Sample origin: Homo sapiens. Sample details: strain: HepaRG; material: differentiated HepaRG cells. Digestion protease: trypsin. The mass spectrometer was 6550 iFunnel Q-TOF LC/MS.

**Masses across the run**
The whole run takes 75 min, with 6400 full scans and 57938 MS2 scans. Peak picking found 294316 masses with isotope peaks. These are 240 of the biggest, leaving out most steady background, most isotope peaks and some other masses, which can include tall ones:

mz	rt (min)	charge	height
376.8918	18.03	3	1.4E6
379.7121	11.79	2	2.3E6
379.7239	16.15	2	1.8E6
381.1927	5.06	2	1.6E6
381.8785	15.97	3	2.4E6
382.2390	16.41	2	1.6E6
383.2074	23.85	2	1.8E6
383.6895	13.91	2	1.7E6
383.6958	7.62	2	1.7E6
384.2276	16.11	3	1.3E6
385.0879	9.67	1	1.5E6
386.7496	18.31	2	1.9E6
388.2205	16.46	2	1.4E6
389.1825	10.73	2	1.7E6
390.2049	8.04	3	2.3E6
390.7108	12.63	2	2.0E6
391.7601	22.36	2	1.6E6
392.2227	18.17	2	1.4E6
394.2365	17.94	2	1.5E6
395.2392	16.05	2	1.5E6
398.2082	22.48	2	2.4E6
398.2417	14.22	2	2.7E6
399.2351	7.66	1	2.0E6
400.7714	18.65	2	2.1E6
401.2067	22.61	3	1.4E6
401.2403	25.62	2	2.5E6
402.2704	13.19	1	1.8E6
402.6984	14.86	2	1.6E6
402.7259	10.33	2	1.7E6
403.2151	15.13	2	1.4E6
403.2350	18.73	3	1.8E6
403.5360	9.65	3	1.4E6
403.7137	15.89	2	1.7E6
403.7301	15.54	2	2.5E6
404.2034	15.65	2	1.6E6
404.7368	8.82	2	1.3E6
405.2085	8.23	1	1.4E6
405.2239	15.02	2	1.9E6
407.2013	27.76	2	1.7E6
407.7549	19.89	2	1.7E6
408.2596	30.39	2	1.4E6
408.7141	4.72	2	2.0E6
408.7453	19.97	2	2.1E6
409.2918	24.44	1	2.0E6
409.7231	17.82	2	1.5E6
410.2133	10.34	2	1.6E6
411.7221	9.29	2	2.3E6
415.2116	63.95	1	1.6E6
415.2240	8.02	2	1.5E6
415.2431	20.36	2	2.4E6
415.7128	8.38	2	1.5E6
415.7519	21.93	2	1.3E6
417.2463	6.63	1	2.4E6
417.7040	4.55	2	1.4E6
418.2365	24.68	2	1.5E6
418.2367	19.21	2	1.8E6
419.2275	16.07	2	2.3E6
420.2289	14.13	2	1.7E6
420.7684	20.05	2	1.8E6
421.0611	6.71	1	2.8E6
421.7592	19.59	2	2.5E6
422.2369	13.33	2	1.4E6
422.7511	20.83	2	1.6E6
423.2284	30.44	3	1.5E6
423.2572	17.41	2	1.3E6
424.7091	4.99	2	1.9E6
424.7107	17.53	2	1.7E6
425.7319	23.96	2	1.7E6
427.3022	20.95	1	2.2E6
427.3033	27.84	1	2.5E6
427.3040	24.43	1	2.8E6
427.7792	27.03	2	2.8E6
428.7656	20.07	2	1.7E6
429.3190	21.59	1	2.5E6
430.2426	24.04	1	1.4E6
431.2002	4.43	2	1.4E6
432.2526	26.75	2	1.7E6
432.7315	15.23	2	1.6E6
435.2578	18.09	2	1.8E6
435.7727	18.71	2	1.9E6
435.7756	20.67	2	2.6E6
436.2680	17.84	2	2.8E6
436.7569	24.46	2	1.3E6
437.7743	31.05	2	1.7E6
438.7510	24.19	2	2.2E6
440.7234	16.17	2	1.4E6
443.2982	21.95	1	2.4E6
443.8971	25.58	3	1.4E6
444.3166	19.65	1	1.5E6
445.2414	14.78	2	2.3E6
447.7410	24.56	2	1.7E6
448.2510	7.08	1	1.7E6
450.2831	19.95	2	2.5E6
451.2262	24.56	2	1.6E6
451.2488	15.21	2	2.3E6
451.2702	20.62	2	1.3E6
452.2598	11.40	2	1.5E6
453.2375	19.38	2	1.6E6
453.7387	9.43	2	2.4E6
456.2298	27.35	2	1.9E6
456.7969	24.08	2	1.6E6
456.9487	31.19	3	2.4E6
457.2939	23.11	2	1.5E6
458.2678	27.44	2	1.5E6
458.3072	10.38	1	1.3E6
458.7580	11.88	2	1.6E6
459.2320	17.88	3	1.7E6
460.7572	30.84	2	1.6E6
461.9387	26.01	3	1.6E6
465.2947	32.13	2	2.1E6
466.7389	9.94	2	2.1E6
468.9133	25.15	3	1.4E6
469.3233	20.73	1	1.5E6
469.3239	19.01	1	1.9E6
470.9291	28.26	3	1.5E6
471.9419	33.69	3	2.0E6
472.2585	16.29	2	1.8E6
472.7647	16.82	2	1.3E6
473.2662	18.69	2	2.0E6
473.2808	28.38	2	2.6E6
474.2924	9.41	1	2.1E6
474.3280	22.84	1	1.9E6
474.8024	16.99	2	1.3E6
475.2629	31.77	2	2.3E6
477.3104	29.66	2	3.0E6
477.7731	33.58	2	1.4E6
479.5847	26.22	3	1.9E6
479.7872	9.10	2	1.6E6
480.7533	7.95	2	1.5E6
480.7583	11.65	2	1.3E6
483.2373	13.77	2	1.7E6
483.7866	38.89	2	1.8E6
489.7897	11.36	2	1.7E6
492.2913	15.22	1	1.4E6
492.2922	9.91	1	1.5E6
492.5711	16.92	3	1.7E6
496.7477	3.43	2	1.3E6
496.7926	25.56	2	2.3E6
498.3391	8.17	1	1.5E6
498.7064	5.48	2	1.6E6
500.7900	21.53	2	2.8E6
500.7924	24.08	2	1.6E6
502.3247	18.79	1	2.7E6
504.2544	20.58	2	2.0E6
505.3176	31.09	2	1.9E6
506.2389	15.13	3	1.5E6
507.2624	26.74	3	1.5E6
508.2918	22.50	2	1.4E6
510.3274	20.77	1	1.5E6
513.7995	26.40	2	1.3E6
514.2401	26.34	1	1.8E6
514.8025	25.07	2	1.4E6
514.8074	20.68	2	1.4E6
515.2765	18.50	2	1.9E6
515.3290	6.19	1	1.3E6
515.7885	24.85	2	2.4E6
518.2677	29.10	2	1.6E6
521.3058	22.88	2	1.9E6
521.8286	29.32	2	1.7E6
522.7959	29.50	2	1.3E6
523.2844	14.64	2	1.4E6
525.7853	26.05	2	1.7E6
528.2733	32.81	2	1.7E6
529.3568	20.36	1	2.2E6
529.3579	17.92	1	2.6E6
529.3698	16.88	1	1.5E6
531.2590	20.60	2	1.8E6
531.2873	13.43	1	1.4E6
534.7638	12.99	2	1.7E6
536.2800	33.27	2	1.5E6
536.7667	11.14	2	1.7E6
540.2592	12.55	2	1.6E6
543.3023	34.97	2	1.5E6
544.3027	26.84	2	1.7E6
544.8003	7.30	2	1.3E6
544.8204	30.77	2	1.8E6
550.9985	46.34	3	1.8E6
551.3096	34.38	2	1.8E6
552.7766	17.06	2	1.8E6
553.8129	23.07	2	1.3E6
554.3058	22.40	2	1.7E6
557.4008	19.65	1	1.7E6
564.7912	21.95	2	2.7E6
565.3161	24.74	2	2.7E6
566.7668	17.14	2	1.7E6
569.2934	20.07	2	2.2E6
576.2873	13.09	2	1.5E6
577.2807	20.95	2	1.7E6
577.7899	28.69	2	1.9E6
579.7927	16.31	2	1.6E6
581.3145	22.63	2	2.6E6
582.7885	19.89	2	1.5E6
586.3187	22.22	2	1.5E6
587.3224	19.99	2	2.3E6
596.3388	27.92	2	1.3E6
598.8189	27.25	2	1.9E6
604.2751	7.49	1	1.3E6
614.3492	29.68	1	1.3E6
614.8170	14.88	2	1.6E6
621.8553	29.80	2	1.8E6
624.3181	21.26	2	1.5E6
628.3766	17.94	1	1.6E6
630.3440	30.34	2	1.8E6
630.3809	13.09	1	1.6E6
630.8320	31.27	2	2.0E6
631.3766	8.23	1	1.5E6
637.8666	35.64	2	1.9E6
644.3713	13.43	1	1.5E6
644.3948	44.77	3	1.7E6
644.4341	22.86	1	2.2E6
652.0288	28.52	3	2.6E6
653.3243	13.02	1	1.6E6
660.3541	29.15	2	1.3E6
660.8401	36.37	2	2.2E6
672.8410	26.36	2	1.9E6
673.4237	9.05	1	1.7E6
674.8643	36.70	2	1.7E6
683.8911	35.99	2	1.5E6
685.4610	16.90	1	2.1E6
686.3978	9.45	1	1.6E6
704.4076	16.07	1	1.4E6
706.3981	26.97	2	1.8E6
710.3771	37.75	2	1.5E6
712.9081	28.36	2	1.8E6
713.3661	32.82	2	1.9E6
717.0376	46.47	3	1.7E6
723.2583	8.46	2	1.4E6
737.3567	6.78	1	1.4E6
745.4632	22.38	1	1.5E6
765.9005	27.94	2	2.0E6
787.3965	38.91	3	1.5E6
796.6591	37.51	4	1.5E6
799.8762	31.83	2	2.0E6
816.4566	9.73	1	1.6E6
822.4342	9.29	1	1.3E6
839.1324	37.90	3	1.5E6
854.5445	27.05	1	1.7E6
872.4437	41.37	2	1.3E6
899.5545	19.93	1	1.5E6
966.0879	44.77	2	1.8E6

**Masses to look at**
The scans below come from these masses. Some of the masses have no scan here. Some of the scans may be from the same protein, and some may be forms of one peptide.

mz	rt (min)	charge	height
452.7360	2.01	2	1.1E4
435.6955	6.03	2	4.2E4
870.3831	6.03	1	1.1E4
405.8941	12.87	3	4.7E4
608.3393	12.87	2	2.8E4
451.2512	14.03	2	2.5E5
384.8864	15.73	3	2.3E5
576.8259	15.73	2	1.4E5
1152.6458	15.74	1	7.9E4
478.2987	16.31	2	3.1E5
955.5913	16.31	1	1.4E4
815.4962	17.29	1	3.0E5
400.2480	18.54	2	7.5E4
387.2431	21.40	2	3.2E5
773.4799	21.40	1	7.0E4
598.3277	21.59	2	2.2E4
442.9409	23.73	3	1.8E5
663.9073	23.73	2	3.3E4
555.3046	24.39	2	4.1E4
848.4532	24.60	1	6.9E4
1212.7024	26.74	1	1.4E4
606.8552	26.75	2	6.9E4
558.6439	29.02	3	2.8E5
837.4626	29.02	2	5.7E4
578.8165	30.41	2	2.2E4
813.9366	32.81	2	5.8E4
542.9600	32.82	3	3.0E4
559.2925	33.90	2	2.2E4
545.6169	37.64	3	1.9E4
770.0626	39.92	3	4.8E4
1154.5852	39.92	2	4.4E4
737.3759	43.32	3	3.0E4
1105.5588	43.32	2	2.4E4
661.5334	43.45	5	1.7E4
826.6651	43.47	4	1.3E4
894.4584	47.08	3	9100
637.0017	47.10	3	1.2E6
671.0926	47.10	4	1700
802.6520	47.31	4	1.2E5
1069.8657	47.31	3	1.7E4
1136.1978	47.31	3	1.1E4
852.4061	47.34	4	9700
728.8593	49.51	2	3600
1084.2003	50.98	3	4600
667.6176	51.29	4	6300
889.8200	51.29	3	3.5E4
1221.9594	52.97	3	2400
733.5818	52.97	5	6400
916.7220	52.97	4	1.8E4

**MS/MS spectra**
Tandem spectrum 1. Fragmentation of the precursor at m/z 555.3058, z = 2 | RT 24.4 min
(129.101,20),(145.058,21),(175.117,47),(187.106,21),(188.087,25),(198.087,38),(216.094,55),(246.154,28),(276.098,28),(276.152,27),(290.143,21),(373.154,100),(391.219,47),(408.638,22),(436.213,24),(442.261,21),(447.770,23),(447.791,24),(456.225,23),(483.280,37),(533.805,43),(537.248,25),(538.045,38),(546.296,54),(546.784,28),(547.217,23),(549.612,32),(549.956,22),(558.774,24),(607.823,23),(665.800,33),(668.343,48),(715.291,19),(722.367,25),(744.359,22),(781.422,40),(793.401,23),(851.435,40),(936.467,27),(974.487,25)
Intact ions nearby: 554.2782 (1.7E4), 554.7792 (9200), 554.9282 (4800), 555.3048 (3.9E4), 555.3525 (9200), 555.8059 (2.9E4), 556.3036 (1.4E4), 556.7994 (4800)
Proposed sequence: [+43.0058]-TALIHDGLAR - 90%
Protein: Small ribosomal subunit protein eS12 (RPS12, P25398)
Annotated peaks: 216.09 b2, 546.30 precursor-18^2, 668.34 y6, 391.22 y7^2, 175.12 y1, 781.42 y7, 198.09 b2-18, 483.28 y9^2, 246.15 y2, 546.78 precursor-17^2, 447.77 y8^2, 145.06 b1, 442.26 b4

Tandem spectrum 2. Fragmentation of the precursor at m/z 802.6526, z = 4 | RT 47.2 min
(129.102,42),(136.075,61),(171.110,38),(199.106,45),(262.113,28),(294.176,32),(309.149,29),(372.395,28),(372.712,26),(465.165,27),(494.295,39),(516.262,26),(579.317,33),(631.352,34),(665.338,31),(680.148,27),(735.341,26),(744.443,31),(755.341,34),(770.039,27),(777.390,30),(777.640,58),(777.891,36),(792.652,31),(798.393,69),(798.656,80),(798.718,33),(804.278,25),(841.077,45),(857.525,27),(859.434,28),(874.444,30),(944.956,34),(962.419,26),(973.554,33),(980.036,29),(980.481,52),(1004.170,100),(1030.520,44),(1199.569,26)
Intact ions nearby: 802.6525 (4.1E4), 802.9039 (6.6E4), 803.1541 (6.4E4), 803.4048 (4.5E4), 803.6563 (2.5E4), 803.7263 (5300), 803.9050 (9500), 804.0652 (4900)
Proposed sequence: TPAGNFVTLEEGKGDLEEYGQDLLHTVFK - 90%
Protein: Nicotinamide phosphoribosyltransferase (NAMPT, P43490)
Annotated peaks: 798.39 precursor-17^4, 136.08 imm. Y, 777.64 y28^4+i, 199.11 b2, 841.08 y22^3, 1030.52 b10, 129.10 y1-18, 494.30 y4, 171.11 a2, 777.89 y28^4+2i, 631.35 y5, 579.32 y10^2, 294.18 y2, 744.44 y6, 777.39 y28^4, 309.15 b4-18, 857.53 y7, 1199.57 b12-17

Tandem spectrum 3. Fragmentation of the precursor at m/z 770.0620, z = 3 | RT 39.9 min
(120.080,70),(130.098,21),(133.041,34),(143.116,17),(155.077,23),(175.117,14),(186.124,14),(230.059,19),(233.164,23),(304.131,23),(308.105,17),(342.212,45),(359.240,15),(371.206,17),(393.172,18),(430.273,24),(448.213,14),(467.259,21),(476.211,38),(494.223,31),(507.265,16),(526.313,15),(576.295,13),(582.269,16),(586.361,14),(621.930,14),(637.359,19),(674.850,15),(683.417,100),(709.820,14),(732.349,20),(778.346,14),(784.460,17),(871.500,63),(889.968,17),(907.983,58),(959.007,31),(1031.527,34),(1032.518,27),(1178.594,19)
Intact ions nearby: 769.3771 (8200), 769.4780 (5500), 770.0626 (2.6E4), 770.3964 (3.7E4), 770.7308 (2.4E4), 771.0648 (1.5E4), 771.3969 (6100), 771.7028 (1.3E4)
Proposed sequence: SSFATPGVNVGLFC[+57.0215]STPGVALAR - 99%
Protein: Enoyl-CoA hydratase domain-containing protein 3, mitochondrial (ECHDC3, Q96DC8)
Annotated peaks: 683.42 y7, 120.08 imm. F, 871.50 y9, 907.98 y18^2, 342.21 y7^2, 476.21 b5-18, 133.04 imm. C(cam), 1031.53 y10, 494.22 b5, 430.27 y4, 304.13 b3-18, 467.26 internal-PGVNV, 1178.59 y11, 393.17 b4, 308.11 internal-FC[+57.0215], 784.46 y8, 507.27 y10-18^2, 674.85 y13^2, 359.24 y3, 586.36 y6, 175.12 y1

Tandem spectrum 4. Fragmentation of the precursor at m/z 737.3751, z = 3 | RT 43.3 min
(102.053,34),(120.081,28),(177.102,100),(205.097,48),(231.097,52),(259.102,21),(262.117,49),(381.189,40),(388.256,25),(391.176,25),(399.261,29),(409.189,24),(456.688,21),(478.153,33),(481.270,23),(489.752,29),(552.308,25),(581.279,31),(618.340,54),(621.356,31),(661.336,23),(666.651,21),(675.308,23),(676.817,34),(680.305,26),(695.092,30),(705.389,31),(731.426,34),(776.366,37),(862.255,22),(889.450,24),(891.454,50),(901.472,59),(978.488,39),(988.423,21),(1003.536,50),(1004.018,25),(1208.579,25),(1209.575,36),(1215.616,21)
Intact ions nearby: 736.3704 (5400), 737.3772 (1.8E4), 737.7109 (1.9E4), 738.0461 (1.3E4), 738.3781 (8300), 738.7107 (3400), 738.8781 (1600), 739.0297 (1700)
Proposed sequence: GFGFPQAALITESC[+57.0215]ITEVAAK - 99%
Protein: Aldehyde oxidase (AOX1, Q06278)
Annotated peaks: 177.10 a2, 901.47 y17^2, 618.34 y6, 231.10 internal-TE, 891.45 y8, 1003.54 y19^2, 262.12 b3, 205.10 b2, 381.19 a4, 978.49 y9, 776.37 b8, 1209.58 y11+i, 102.05 imm. E, 731.43 y7, 399.26 internal-ALIT, 489.75 y9^2, 120.08 imm. F, 388.26 y4, 391.18 b4-18, 1208.58 y11, 889.45 b9, 409.19 b4, 661.34 y12^2, 1215.62 b12-17

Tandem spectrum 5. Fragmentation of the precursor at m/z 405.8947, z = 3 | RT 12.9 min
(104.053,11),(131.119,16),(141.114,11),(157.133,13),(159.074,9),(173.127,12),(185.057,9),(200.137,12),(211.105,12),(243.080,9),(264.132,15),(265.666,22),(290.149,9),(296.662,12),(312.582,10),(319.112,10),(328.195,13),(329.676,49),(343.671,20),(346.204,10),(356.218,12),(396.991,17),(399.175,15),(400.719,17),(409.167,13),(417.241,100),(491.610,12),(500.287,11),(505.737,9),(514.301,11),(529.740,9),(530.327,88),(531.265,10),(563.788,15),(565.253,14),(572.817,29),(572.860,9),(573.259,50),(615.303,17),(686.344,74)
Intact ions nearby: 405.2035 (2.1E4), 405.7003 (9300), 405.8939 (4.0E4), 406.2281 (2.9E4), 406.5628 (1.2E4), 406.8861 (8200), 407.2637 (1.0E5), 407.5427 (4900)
Proposed sequence: ASREEILAQAK - 99%
Protein: Myosin-9 (MYH9, P35579)
Annotated peaks: 417.24 y4, 530.33 y5, 686.34 b6, 573.26 b5, 572.82 y10^2, 265.67 y5^2, 343.67 b6^2, 328.20 y3-18, 200.14 y2-18, 356.22 internal-EIL, 346.20 y3, 159.07 b2

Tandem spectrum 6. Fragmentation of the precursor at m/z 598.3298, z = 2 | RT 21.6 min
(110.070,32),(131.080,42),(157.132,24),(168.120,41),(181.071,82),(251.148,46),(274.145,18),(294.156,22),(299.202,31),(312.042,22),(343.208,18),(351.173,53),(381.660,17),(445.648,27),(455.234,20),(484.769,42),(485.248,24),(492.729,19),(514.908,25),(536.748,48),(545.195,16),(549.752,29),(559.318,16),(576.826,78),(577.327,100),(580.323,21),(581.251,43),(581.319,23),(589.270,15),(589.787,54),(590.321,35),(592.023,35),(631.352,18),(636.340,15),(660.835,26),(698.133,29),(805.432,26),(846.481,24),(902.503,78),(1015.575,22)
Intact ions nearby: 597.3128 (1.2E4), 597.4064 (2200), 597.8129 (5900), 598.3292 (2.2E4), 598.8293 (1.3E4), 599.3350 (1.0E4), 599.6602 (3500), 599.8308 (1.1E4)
Proposed sequence: [+43.0058]-HLGTLAGSQIR - 75%
Protein: Aldehyde oxidase (AOX1, Q06278), if the peptide is right
Annotated peaks: 181.07 b1, 902.50 y9, 351.17 b3, 110.07 imm. H, 294.16 b2, 1015.58 y10, 631.35 y6, 636.34 b6

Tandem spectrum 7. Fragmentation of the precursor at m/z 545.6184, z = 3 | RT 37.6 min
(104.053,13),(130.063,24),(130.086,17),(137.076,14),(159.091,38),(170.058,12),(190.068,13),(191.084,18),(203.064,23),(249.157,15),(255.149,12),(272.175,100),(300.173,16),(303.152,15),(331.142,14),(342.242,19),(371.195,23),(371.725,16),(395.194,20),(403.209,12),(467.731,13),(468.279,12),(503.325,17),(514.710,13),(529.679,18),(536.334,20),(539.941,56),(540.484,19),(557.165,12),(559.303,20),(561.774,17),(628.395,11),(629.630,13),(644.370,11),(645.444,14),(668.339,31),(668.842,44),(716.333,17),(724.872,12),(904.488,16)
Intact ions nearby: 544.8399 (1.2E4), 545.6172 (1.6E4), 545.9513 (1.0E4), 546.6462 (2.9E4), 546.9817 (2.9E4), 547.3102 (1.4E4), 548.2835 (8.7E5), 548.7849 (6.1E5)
Proposed sequence: WLSMNVLMLDEKR - 90%
Protein: Glycine amidinotransferase, mitochondrial (GATM, P50440)
Annotated peaks: 272.18 a2, 539.94 precursor-17^3, 668.84 y11^2+i, 159.09 imm. W, 668.34 y11^2, 559.30 y9^2, 300.17 b2, 904.49 y7, 104.05 imm. M

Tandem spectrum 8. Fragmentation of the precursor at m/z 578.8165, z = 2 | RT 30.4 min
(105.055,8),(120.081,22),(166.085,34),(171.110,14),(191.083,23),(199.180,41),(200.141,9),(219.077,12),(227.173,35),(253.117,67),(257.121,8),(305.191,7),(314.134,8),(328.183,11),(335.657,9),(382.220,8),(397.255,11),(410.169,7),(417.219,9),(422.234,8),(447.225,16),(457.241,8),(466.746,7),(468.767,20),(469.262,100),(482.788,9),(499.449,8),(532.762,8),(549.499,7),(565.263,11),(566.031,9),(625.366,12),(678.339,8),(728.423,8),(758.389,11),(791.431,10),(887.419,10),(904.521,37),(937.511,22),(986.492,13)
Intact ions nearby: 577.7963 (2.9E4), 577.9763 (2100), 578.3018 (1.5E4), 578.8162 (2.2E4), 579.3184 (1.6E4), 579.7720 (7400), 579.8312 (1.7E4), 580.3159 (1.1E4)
Proposed sequence: LLVEHQAISF - 45%
Protein: Medium-chain specific acyl-CoA dehydrogenase, mitochondrial (ACADM, P11310), if the peptide is right
Annotated peaks: 253.12 y2, 199.18 a2, 904.52 b8, 227.17 b2, 166.09 y1, 120.08 imm. F, 791.43 b7

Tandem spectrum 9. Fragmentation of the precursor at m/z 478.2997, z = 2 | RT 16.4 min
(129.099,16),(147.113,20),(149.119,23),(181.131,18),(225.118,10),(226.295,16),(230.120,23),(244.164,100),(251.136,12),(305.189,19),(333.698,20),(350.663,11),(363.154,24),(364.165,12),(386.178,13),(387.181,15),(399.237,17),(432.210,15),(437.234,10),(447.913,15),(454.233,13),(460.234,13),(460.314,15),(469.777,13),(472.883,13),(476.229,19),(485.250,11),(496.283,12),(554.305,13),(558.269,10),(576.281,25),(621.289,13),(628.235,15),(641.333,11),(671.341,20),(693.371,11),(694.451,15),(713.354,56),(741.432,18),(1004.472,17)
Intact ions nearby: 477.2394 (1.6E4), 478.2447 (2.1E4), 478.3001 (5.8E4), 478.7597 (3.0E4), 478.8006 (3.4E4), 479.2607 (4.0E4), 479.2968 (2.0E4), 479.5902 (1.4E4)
Proposed sequence: RLEPIISK - 90%
Protein: Aldehyde oxidase (AOX1, Q06278)
Annotated peaks: 147.11 y1, 305.19 b5^2, 399.24 b3, 460.31 y4, 496.28 b4

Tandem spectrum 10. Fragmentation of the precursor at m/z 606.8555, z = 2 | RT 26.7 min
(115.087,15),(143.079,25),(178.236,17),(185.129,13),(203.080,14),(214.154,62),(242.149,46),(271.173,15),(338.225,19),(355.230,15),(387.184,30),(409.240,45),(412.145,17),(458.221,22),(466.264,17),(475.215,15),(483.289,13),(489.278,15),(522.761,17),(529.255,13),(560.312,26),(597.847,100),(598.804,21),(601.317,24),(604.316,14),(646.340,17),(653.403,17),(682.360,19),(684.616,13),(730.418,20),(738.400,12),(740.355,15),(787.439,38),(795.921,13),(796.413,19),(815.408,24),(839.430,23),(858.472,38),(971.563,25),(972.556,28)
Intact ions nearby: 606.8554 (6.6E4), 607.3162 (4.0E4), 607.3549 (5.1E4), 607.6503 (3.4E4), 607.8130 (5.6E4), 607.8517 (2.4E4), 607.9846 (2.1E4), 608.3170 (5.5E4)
Proposed sequence: QLLAGGIAGAVSR - 99%
Protein: Mitochondrial adenyl nucleotide antiporter SLC25A24 (SLC25A24, Q6NUK1)
Annotated peaks: 597.85 precursor-18^2, 214.15 a2, 242.15 b2, 409.24 b4-17, 858.47 y10, 787.44 y9, 560.31 y6, 971.56 y11, 730.42 y8, 466.26 b5-17, 653.40 b7, 489.28 y5, 355.23 b3, 483.29 b5, 185.13 internal-LA

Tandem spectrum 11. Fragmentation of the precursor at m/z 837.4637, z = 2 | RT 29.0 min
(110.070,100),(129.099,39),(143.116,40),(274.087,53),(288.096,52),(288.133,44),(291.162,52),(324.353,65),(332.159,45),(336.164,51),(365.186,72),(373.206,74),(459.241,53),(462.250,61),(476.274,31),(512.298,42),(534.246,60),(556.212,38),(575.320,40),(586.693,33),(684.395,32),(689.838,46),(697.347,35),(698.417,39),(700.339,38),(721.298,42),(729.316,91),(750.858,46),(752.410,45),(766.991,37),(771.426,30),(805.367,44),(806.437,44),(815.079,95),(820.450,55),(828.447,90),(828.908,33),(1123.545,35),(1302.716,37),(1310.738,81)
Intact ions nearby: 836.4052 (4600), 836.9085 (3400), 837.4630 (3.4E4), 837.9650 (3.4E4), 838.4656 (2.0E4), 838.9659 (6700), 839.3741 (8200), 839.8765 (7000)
Proposed sequence: GLHGPLTLNSPLTPEK - 90%
Protein: Aldehyde oxidase (AOX1, Q06278)
Annotated peaks: 110.07 imm. H, 828.45 precursor-18^2, 373.21 y3, 462.25 b5, 752.41 y14^2, 575.32 b6, 143.12 a2, 684.40 y6, 771.43 y7

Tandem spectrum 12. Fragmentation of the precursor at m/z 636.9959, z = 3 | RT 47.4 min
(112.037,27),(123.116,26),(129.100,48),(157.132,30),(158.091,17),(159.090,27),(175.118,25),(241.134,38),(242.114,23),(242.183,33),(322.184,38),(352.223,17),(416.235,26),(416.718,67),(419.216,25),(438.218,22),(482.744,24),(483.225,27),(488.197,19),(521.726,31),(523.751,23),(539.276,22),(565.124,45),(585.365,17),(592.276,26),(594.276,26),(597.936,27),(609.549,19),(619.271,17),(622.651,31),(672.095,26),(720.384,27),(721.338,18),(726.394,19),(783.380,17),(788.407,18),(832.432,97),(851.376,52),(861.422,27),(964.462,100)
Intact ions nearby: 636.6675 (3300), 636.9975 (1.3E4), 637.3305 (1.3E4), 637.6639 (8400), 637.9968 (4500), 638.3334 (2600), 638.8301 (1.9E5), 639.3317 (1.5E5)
Proposed sequence: RGFQEAFQLQLC[+57.0215]QKR - 60%
Protein: Neuropeptide FF receptor 2 (NPFFR2, Q9Y5X5), if the peptide is right
Annotated peaks: 964.46 b8, 832.43 y6, 416.72 y6^2, 175.12 y1, 482.74 b8^2, 539.28 b9^2, 158.09 y1-17

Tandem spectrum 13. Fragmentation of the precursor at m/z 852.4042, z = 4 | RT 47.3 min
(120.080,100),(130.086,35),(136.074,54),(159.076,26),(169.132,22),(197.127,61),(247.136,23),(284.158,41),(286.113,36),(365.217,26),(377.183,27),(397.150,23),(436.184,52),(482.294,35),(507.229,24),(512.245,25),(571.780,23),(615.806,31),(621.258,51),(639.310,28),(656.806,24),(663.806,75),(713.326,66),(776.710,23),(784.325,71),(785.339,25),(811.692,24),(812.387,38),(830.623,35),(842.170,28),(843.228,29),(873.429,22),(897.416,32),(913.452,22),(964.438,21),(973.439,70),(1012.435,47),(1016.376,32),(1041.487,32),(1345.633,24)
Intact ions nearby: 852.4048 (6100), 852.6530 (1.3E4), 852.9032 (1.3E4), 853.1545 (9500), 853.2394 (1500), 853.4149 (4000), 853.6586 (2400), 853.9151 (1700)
Proposed sequence: DAFEHIVTQFSSVPVSVVSDSYDIYNAC[+57.0215]EK - 90%
Protein: Nicotinamide phosphoribosyltransferase (NAMPT, P43490)
Annotated peaks: 120.08 imm. F, 784.33 y6, 973.44 y17^2, 713.33 b6, 197.13 internal-VP, 136.07 imm. Y, 436.18 y3, 621.26 y5, 1012.44 y8, 284.16 internal-SVP, 812.39 b7, 130.09 y1-17, 482.29 internal-PVSVV, 1041.49 b9, 897.42 y7, 377.18 internal-TQF, 159.08 a2, 512.25 b9-18^2, 507.23 y4, 913.45 b8, 169.13 internal-VP-28, 964.44 y17-18^2

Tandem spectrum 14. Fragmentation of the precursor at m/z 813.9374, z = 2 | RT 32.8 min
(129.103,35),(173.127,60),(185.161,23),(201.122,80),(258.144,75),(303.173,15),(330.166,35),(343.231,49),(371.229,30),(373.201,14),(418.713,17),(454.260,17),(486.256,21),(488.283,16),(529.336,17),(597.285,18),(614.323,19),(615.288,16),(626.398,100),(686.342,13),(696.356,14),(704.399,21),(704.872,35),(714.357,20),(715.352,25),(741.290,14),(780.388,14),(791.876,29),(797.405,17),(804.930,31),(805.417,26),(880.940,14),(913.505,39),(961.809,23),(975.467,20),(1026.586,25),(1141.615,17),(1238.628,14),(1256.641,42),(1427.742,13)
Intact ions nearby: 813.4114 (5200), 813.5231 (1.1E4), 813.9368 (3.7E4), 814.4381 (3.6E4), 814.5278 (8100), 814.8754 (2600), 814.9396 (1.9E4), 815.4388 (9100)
Proposed sequence: TVGIDDLTGEPLIQR - 99%
Protein: GTP:AMP phosphotransferase AK3, mitochondrial (AK3, Q9UIJ7)
Annotated peaks: 626.40 y5, 201.12 b2, 258.14 b3, 173.13 a2, 343.23 a4, 1256.64 y11, 913.51 y8, 330.17 internal-DLT, 704.87 y13-18^2, 804.93 precursor-18^2, 371.23 b4, 805.42 precursor-17^2, 1026.59 y9, 486.26 b5, 714.36 b7, 797.41 b8-18, 1141.62 y10, 529.34 y4, 303.17 y2, 696.36 b7-18, 1238.63 y11-18

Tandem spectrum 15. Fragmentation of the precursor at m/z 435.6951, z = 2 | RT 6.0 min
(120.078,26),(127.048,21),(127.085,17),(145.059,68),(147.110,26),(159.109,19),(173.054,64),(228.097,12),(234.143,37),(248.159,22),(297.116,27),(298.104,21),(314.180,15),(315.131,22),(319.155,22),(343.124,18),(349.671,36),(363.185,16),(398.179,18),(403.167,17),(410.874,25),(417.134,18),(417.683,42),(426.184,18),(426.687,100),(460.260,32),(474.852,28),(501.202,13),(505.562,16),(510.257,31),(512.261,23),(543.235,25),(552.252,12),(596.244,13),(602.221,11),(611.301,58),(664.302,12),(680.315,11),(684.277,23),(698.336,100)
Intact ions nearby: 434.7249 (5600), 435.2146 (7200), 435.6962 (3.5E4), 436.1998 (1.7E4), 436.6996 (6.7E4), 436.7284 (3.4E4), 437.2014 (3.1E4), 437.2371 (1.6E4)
Proposed sequence: GDSTFESK - 99%
Protein: Fibrinogen alpha chain (FGA, P02671)
Annotated peaks: 698.34 y6, 426.69 precursor-18^2, 145.06 a2, 173.05 b2, 611.30 y5, 234.14 y2, 349.67 y6^2, 510.26 y4, 147.11 y1, 120.08 imm. F, 398.18 y7-18^2, 343.12 b4-18, 363.19 y3, 680.32 y6-18

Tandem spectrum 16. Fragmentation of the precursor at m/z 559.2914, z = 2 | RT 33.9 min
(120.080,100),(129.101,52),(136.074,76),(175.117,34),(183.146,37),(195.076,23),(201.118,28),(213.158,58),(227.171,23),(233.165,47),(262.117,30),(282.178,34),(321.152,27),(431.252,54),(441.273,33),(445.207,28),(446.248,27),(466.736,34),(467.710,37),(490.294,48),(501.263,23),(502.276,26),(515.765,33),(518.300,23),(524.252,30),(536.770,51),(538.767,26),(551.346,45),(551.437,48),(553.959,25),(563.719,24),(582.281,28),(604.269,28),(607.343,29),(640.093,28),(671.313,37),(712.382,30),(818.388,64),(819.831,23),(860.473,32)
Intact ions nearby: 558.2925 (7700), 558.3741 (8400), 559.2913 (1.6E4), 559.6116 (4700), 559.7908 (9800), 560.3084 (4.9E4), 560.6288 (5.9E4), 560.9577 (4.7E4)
Proposed sequence: VSIFFDYAR - 90%
Protein: V-type proton ATPase subunit H (ATP6V1H, Q9UI12)
Annotated peaks: 120.08 imm. F, 136.07 imm. Y, 818.39 y6, 671.31 y5, 175.12 y1, 282.18 b3-18, 524.25 y4

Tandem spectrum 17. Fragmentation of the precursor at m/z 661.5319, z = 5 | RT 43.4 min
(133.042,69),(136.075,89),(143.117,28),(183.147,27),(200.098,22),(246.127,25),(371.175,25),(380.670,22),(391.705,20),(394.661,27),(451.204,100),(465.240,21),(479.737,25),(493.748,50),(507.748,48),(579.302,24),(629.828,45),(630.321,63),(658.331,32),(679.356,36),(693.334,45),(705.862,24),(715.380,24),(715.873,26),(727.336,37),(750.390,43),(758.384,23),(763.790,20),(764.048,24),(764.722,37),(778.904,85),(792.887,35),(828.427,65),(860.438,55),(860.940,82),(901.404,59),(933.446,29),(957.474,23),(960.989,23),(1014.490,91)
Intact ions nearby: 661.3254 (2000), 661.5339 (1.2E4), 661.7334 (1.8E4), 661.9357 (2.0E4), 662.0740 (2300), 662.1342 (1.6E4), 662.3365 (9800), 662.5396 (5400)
Proposed sequence: HHPANAC[+57.0215]LIPIC[+57.0215]SLYGAAVTTVEGIGSTHTR - 90%
Protein: Aldehyde oxidase (AOX1, Q06278)
Annotated peaks: 451.20 b8^2, 1014.49 b9, 136.08 imm. Y, 778.90 y16^2, 860.94 y17^2+i, 133.04 imm. C(cam), 828.43 y8, 901.40 b8, 860.44 y17^2, 507.75 b9^2, 629.83 y12^2, 750.39 y15^2, 727.34 b13-18^2, 679.36 y13^2, 792.89 b14^2, 658.33 y6, 394.66 b7^2, 371.18 internal-PIC[+57.0215], 579.30 y11^2, 705.86 y14-18^2, 764.05 y22^3, 957.47 y9

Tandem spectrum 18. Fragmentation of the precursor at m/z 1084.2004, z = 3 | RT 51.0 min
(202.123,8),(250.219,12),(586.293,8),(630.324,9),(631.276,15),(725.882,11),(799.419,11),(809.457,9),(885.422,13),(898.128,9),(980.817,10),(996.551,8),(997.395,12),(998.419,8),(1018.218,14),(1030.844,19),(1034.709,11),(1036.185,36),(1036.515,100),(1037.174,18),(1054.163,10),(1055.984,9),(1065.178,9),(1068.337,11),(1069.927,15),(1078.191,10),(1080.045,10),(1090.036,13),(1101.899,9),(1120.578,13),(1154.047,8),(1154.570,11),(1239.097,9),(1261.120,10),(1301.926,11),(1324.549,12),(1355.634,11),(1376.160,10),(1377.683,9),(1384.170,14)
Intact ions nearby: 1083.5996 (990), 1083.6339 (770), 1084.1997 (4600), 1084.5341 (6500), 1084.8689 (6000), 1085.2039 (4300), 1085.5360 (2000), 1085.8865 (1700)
Proposed sequence: [+43.0058]-TPAGNFVTLEEGKGDLEEYGQDLLHTVFK - 30%
Protein: Nicotinamide phosphoribosyltransferase (NAMPT, P43490), if the peptide is right
Annotated peaks: 1036.52 y28^3+i, 1036.19 y28^3, 631.28 b6, 1384.17 y24^2, 1078.19 precursor-18^3, 1261.12 y22^2, 1154.05 y20^2

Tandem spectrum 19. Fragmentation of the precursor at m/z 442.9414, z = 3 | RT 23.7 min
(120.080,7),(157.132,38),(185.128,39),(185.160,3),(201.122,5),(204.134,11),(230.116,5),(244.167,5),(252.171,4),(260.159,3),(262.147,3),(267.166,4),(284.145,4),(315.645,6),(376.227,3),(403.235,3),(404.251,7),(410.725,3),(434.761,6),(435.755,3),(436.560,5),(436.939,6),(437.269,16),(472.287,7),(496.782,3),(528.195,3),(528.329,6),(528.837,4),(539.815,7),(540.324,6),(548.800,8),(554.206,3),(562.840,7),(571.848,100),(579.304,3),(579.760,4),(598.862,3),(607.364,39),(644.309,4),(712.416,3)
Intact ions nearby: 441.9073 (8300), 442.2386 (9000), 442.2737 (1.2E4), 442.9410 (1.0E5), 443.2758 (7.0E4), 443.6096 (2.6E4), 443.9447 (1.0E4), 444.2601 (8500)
Proposed sequence: IASLSRPVVSLGK - 90%
Protein: Enoyl-CoA hydratase domain-containing protein 3, mitochondrial (ECHDC3, Q96DC8)
Annotated peaks: 571.85 y11^2, 185.13 b2, 607.36 y12^2, 157.13 a2, 437.27 precursor-17^3, 204.13 y2, 404.25 y4, 562.84 y11-18^2, 436.94 precursor-18^3, 528.33 y10^2, 201.12 internal-SL, 244.17 a3

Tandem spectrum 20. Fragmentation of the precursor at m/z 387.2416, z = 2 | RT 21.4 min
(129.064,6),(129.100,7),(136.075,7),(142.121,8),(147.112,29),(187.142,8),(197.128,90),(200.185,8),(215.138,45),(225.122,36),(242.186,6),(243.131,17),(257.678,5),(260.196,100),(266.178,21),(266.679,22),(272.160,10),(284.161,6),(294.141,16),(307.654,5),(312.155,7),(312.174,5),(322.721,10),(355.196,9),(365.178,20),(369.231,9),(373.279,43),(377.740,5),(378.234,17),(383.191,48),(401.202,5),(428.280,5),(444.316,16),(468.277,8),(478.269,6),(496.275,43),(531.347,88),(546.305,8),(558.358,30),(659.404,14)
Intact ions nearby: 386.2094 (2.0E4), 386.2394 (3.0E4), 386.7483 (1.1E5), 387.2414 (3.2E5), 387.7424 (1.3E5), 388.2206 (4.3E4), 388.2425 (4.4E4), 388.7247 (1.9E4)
Proposed sequence: EISAILK - 98%
Protein: Carboxymethylenebutenolidase homolog (CMBL, Q96DG6) (or a close relative)
Annotated peaks: 260.20 y2, 531.35 y5, 383.19 b4-18, 215.14 a2, 496.28 b5-18, 373.28 y3, 225.12 b2-18, 147.11 y1, 266.18 y5^2, 378.23 precursor-18^2, 243.13 b2, 444.32 y4, 322.72 y6^2, 272.16 internal-ISA, 312.16 b3-18, 242.19 y2-18, 401.20 b4

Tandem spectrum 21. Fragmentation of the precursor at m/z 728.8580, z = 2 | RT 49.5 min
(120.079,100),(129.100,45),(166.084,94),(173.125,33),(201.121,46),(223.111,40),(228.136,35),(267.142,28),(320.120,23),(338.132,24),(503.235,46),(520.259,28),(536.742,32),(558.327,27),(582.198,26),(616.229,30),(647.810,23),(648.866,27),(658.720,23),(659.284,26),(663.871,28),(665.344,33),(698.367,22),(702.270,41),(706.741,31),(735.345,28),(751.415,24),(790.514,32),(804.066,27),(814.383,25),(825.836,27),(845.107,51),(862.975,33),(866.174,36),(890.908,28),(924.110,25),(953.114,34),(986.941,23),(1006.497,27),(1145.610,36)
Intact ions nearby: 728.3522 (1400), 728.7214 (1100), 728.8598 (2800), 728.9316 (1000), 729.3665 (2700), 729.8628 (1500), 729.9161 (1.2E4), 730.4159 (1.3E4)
Proposed sequence: NLTQYSWLLDGF - 80%
Protein: GTP:AMP phosphotransferase AK3, mitochondrial (AK3, Q9UIJ7), if the peptide is right
Annotated peaks: 120.08 imm. F, 166.08 y1, 223.11 y2, 228.14 b2, 1006.50 b8, 338.13 y3, 320.12 y3-18

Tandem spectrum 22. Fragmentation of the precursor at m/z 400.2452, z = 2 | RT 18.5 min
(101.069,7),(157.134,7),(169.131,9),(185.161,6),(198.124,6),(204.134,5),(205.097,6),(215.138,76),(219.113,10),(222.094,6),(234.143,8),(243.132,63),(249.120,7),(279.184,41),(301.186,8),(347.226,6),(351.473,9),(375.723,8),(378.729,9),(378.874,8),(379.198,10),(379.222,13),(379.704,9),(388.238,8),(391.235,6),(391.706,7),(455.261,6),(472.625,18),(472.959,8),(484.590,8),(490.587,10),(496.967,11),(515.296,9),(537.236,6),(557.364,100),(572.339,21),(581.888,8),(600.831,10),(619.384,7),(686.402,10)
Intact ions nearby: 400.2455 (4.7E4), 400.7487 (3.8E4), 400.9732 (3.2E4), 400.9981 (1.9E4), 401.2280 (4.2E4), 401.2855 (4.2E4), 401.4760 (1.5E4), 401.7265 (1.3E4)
Proposed sequence: LEPIISK - 80%
Protein: Aldehyde oxidase (AOX1, Q06278), if the peptide is right
Annotated peaks: 557.36 y5, 215.14 a2, 243.13 b2, 279.18 y5^2, 686.40 y6, 234.14 y2, 347.23 y3

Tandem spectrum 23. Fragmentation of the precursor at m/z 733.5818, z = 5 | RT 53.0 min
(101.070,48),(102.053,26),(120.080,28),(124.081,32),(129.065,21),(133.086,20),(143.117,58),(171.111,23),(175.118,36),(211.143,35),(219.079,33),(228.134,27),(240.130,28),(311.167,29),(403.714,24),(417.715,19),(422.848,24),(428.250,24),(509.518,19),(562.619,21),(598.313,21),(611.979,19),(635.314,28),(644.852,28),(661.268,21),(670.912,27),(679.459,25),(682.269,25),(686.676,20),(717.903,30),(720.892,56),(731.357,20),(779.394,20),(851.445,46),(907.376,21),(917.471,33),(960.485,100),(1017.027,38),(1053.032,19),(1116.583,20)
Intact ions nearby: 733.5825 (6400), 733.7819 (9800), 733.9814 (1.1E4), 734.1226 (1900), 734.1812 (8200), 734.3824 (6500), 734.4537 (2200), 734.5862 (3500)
Proposed sequence: GIGTVTFEQSIEAVQAISMFNGQLLFDRPMHVK - 90%
Protein: Heterogeneous nuclear ribonucleoprotein M (HNRNPM, P52272)
Annotated peaks: 960.49 y16^2, 143.12 a2, 720.89 y12^2, 101.07 imm. Q, 851.45 y14^2, 1017.03 y17^2, 120.08 imm. F, 228.13 b3, 428.25 b5, 171.11 b2, 1116.58 y19^2

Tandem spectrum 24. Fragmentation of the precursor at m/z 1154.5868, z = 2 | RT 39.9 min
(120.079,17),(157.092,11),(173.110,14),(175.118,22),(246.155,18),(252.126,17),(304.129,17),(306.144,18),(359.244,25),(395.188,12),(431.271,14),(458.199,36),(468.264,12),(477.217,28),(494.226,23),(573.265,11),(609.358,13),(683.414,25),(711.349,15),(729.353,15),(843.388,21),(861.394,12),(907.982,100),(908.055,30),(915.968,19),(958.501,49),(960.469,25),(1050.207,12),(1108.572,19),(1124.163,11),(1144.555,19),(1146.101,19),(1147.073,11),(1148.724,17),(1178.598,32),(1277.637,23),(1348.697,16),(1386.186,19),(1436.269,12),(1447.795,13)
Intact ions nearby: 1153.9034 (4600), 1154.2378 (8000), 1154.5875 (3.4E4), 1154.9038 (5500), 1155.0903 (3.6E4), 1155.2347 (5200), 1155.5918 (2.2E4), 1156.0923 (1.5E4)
The same neutral mass as scan 3, at another charge and at about the same time. Shared peaks include scan 3's b5, y1, y3, y7, y11 and y18^2.
Proposed sequence: SSFATPGVNVGLFC[+57.0215]STPGVALAR - 90%
Protein: Enoyl-CoA hydratase domain-containing protein 3, mitochondrial (ECHDC3, Q96DC8)
Annotated peaks: 907.98 y18^2, 958.50 y19^2, 1178.60 y11, 683.41 y7, 960.47 b10, 359.24 y3, 1277.64 b13, 494.23 b5, 175.12 y1, 843.39 b9-18, 1146.10 precursor-17^2, 246.16 y2, 306.14 internal-SFA, 304.13 b3-18, 120.08 imm. F, 1348.70 y13, 729.35 b8-18, 1447.80 y14, 861.39 b9, 573.27 b6-18

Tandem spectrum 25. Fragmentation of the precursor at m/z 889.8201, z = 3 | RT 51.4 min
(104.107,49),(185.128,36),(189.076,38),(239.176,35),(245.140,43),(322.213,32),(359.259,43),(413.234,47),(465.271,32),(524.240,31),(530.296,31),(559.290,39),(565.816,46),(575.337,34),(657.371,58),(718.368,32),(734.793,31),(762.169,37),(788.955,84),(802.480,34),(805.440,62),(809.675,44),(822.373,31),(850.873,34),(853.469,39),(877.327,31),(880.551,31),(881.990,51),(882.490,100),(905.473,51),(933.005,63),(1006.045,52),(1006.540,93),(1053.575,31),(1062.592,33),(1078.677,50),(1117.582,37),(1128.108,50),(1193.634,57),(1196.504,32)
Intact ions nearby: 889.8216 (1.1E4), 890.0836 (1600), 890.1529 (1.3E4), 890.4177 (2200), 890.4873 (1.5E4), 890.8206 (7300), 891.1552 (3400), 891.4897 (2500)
Proposed sequence: VALEMLFTGEPISAQEALLHGLLSK - 90%
Protein: Enoyl-CoA hydratase domain-containing protein 3, mitochondrial (ECHDC3, Q96DC8)
Annotated peaks: 882.49 y17^2+i, 1006.54 y19^2+i, 788.96 y15^2, 657.37 b6, 1006.05 y19^2, 881.99 y17^2, 905.47 b8, 1128.11 y21^2, 413.23 b4, 853.47 y16^2, 1062.59 y20^2, 880.55 y8, 1053.58 y20-18^2

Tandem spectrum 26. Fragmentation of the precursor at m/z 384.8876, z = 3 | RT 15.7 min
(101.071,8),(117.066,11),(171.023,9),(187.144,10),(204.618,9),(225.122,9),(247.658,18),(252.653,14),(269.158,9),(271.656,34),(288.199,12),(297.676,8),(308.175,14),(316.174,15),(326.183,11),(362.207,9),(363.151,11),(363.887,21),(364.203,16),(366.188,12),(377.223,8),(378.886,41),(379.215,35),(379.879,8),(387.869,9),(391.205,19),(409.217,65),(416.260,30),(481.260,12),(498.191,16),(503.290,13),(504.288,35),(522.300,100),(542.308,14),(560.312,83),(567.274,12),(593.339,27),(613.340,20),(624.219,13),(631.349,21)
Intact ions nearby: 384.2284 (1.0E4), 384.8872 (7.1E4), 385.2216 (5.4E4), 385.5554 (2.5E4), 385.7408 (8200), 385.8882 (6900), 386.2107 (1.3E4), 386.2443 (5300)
Proposed sequence: HLGTLAGSQIR - 99%
Protein: Aldehyde oxidase (AOX1, Q06278)
Annotated peaks: 522.30 b5, 560.31 y5, 409.22 b4, 378.89 precursor-18^3, 379.22 precursor-17^3, 504.29 b5-18, 271.66 y5-18^2, 416.26 y3, 593.34 b6, 631.35 y6, 613.34 y6-18, 391.21 b4-18, 364.20 y7-17^2, 316.17 y6^2, 542.31 y5-18, 503.29 y4, 288.20 y2, 481.26 b10-17^2, 101.07 imm. Q

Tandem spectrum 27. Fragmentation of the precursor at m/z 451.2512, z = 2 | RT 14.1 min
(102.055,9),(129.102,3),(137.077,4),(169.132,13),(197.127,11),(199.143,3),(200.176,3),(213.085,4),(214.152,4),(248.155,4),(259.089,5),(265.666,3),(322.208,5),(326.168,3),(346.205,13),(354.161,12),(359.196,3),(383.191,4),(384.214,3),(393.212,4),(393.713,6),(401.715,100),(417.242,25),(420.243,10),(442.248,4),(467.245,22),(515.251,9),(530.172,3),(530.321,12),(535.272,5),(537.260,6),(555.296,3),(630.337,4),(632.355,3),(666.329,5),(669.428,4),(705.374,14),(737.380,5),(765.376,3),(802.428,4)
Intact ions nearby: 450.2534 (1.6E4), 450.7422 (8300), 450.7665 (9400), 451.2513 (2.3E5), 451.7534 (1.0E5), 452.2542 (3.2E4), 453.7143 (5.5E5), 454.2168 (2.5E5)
Against scan 5, the neutral mass is about 314.17 Da lighter. Recurring here: that scan's y3, y4, y5 and y5^2. Moved by the same mass: scan 5's b5 to 259.09 (b2 here).
Proposed sequence: EEILAQAK - 85%; VPGIDATTK - 5%
Another sequence also explains some of the peaks.
Protein: Myosin-9 (MYH9, P35579)
Annotated peaks, taking the likeliest candidate: 417.24 y4, 467.25 b4-18, 346.21 y3, 530.32 y5, 354.16 b3-18, 102.06 a1, 322.21 y6^2, 737.38 b7-18, 259.09 b2, 442.25 precursor-18^2, 129.10 y1-18, 265.67 y5^2

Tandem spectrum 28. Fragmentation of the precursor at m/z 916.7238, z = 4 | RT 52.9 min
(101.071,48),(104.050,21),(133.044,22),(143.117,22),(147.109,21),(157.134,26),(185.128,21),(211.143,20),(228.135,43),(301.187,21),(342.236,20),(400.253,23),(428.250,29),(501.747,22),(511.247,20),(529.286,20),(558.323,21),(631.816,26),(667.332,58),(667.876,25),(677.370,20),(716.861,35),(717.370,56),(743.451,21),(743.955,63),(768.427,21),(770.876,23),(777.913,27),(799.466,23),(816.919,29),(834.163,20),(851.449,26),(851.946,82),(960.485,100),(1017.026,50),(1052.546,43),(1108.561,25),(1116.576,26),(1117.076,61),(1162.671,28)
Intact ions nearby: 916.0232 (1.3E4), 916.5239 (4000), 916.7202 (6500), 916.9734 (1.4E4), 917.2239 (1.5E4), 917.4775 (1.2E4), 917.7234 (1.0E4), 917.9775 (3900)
Same neutral mass as scan 23, at another charge and at about the same time. Shared peaks include scan 23's b3, b5, y14^2, y16^2, y17^2 and y19^2.
Proposed sequence: GIGTVTFEQSIEAVQAISMFNGQLLFDRPMHVK - 90%
Protein: Heterogeneous nuclear ribonucleoprotein M (HNRNPM, P52272)
Annotated peaks: 960.49 y16^2, 1117.08 y19^2+i, 1017.03 y17^2, 101.07 imm. Q, 228.14 b3, 1052.55 y18^2, 428.25 b5, 777.91 y13^2, 1116.58 y19^2, 851.45 y14^2, 400.25 a5, 143.12 a2

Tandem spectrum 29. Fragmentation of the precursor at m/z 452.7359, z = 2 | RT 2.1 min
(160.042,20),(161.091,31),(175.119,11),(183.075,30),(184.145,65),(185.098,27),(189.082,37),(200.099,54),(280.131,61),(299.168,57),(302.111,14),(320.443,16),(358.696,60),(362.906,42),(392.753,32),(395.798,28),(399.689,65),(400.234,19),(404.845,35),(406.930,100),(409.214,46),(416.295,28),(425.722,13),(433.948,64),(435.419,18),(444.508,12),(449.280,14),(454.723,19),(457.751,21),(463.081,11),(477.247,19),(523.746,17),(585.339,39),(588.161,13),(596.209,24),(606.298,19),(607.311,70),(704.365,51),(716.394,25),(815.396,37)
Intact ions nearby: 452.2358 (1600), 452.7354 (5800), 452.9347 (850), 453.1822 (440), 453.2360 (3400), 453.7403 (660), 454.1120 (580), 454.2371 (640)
Proposed sequence: not identified

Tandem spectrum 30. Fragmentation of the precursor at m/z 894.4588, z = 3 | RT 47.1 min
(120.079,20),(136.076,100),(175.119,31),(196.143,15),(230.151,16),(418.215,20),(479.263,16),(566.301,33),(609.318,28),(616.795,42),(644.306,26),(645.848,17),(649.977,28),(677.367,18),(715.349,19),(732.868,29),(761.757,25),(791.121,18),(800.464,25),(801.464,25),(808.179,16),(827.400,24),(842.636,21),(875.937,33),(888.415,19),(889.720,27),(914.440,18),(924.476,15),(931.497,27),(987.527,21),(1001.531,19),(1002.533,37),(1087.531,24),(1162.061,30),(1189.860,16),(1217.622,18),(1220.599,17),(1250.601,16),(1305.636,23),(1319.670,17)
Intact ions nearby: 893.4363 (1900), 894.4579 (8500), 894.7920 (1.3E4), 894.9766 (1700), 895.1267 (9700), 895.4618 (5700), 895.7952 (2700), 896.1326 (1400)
Proposed sequence: QLPQDLGTAYYLTSQAMVDNLALR - 90%
Protein: Enoyl-CoA hydratase domain-containing protein 3, mitochondrial (ECHDC3, Q96DC8)
Annotated peaks: 136.08 imm. Y, 1002.53 y9, 175.12 y1, 609.32 y11^2, 931.50 y8, 801.46 y7+i, 800.46 y7, 1087.53 b10, 1217.62 y11, 677.37 b6-18, 1220.60 y22^2, 1250.60 b11, 924.48 b9

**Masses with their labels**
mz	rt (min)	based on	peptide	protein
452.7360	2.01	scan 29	unlabelled	-
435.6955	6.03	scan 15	GDSTFESK	FGA
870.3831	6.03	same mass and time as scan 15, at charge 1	GDSTFESK	FGA
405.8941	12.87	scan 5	ASREEILAQAK	MYH9
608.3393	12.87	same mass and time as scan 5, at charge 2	ASREEILAQAK	MYH9
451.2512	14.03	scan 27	EEILAQAK	MYH9
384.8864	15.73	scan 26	HLGTLAGSQIR	AOX1
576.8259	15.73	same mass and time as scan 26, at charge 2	HLGTLAGSQIR	AOX1
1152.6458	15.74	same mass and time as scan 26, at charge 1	HLGTLAGSQIR	AOX1
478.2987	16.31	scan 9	RLEPIISK	AOX1
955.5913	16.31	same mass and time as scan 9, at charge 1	RLEPIISK	AOX1
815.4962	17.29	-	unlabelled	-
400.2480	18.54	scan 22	LEPIISK (uncertain)	AOX1, if the peptide is right
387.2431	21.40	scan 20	EISAILK	CMBL (or a close relative)
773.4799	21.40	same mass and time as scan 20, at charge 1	EISAILK	CMBL (or a close relative)
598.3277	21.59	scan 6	[+43.0058]-HLGTLAGSQIR (uncertain)	AOX1, if the peptide is right
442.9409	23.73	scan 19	IASLSRPVVSLGK	ECHDC3
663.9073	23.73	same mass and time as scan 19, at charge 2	IASLSRPVVSLGK	ECHDC3
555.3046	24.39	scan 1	[+43.0058]-TALIHDGLAR	RPS12
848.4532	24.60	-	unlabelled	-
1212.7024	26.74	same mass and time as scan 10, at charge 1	QLLAGGIAGAVSR	SLC25A24
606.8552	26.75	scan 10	QLLAGGIAGAVSR	SLC25A24
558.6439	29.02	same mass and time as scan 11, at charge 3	GLHGPLTLNSPLTPEK	AOX1
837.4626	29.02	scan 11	GLHGPLTLNSPLTPEK	AOX1
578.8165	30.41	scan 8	LLVEHQAISF (only a guess)	ACADM, if the peptide is right
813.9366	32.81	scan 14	TVGIDDLTGEPLIQR	AK3
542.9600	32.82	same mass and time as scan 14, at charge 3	TVGIDDLTGEPLIQR	AK3
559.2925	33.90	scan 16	VSIFFDYAR	ATP6V1H
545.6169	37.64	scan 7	WLSMNVLMLDEKR	GATM
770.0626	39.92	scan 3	SSFATPGVNVGLFC[+57.0215]STPGVALAR	ECHDC3
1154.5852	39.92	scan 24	SSFATPGVNVGLFC[+57.0215]STPGVALAR	ECHDC3
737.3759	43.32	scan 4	GFGFPQAALITESC[+57.0215]ITEVAAK	AOX1
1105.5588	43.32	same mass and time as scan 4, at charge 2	GFGFPQAALITESC[+57.0215]ITEVAAK	AOX1
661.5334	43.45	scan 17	HHPANAC[+57.0215]LIPIC[+57.0215]SLYGAAVTTVEGIGSTHTR	AOX1
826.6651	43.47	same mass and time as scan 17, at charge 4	HHPANAC[+57.0215]LIPIC[+57.0215]SLYGAAVTTVEGIGSTHTR	AOX1
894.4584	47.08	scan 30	QLPQDLGTAYYLTSQAMVDNLALR	ECHDC3
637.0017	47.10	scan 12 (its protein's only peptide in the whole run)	RGFQEAFQLQLC[+57.0215]QKR (uncertain)	NPFFR2, if the peptide is right (rests on one peptide)
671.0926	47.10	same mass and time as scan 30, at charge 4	QLPQDLGTAYYLTSQAMVDNLALR	ECHDC3
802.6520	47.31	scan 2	TPAGNFVTLEEGKGDLEEYGQDLLHTVFK	NAMPT
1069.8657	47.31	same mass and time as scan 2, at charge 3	TPAGNFVTLEEGKGDLEEYGQDLLHTVFK	NAMPT
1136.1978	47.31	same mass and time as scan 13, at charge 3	DAFEHIVTQFSSVPVSVVSDSYDIYNAC[+57.0215]EK	NAMPT
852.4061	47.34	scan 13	DAFEHIVTQFSSVPVSVVSDSYDIYNAC[+57.0215]EK	NAMPT
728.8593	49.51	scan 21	NLTQYSWLLDGF (uncertain)	AK3, if the peptide is right
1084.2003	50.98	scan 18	[+43.0058]-TPAGNFVTLEEGKGDLEEYGQDLLHTVFK (only a guess)	NAMPT, if the peptide is right
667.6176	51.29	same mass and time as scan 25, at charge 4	VALEMLFTGEPISAQEALLHGLLSK	ECHDC3
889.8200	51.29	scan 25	VALEMLFTGEPISAQEALLHGLLSK	ECHDC3
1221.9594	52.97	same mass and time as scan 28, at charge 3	GIGTVTFEQSIEAVQAISMFNGQLLFDRPMHVK	HNRNPM
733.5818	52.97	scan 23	GIGTVTFEQSIEAVQAISMFNGQLLFDRPMHVK	HNRNPM
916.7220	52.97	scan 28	GIGTVTFEQSIEAVQAISMFNGQLLFDRPMHVK	HNRNPM

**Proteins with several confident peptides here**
- Scans 2 and 13: 2 peptides of Nicotinamide phosphoribosyltransferase (NAMPT, P43490). These scans cover residues 260-289 and 435-463 of its 491 residues. Scan 18 may belong here too.
- Scans 3, 19, 24, 25 and 30: 4 peptides of Enoyl-CoA hydratase domain-containing protein 3, mitochondrial (ECHDC3, Q96DC8). These scans cover residues 170-192, 198-222, 240-252 and 258-281 of its 303 residues.
- Scans 4, 9, 11, 17 and 26: 5 peptides of Aldehyde oxidase (AOX1, Q06278). These scans cover residues 68-98, 340-350, 922-942, 1109-1116 and 1295-1310 of its 1338 residues. Scans 6 and 22 may belong here too.
- Scans 5 and 27: 2 peptides of Myosin-9 (MYH9, P35579). These scans cover residues 1659-1669 of its 1960 residues.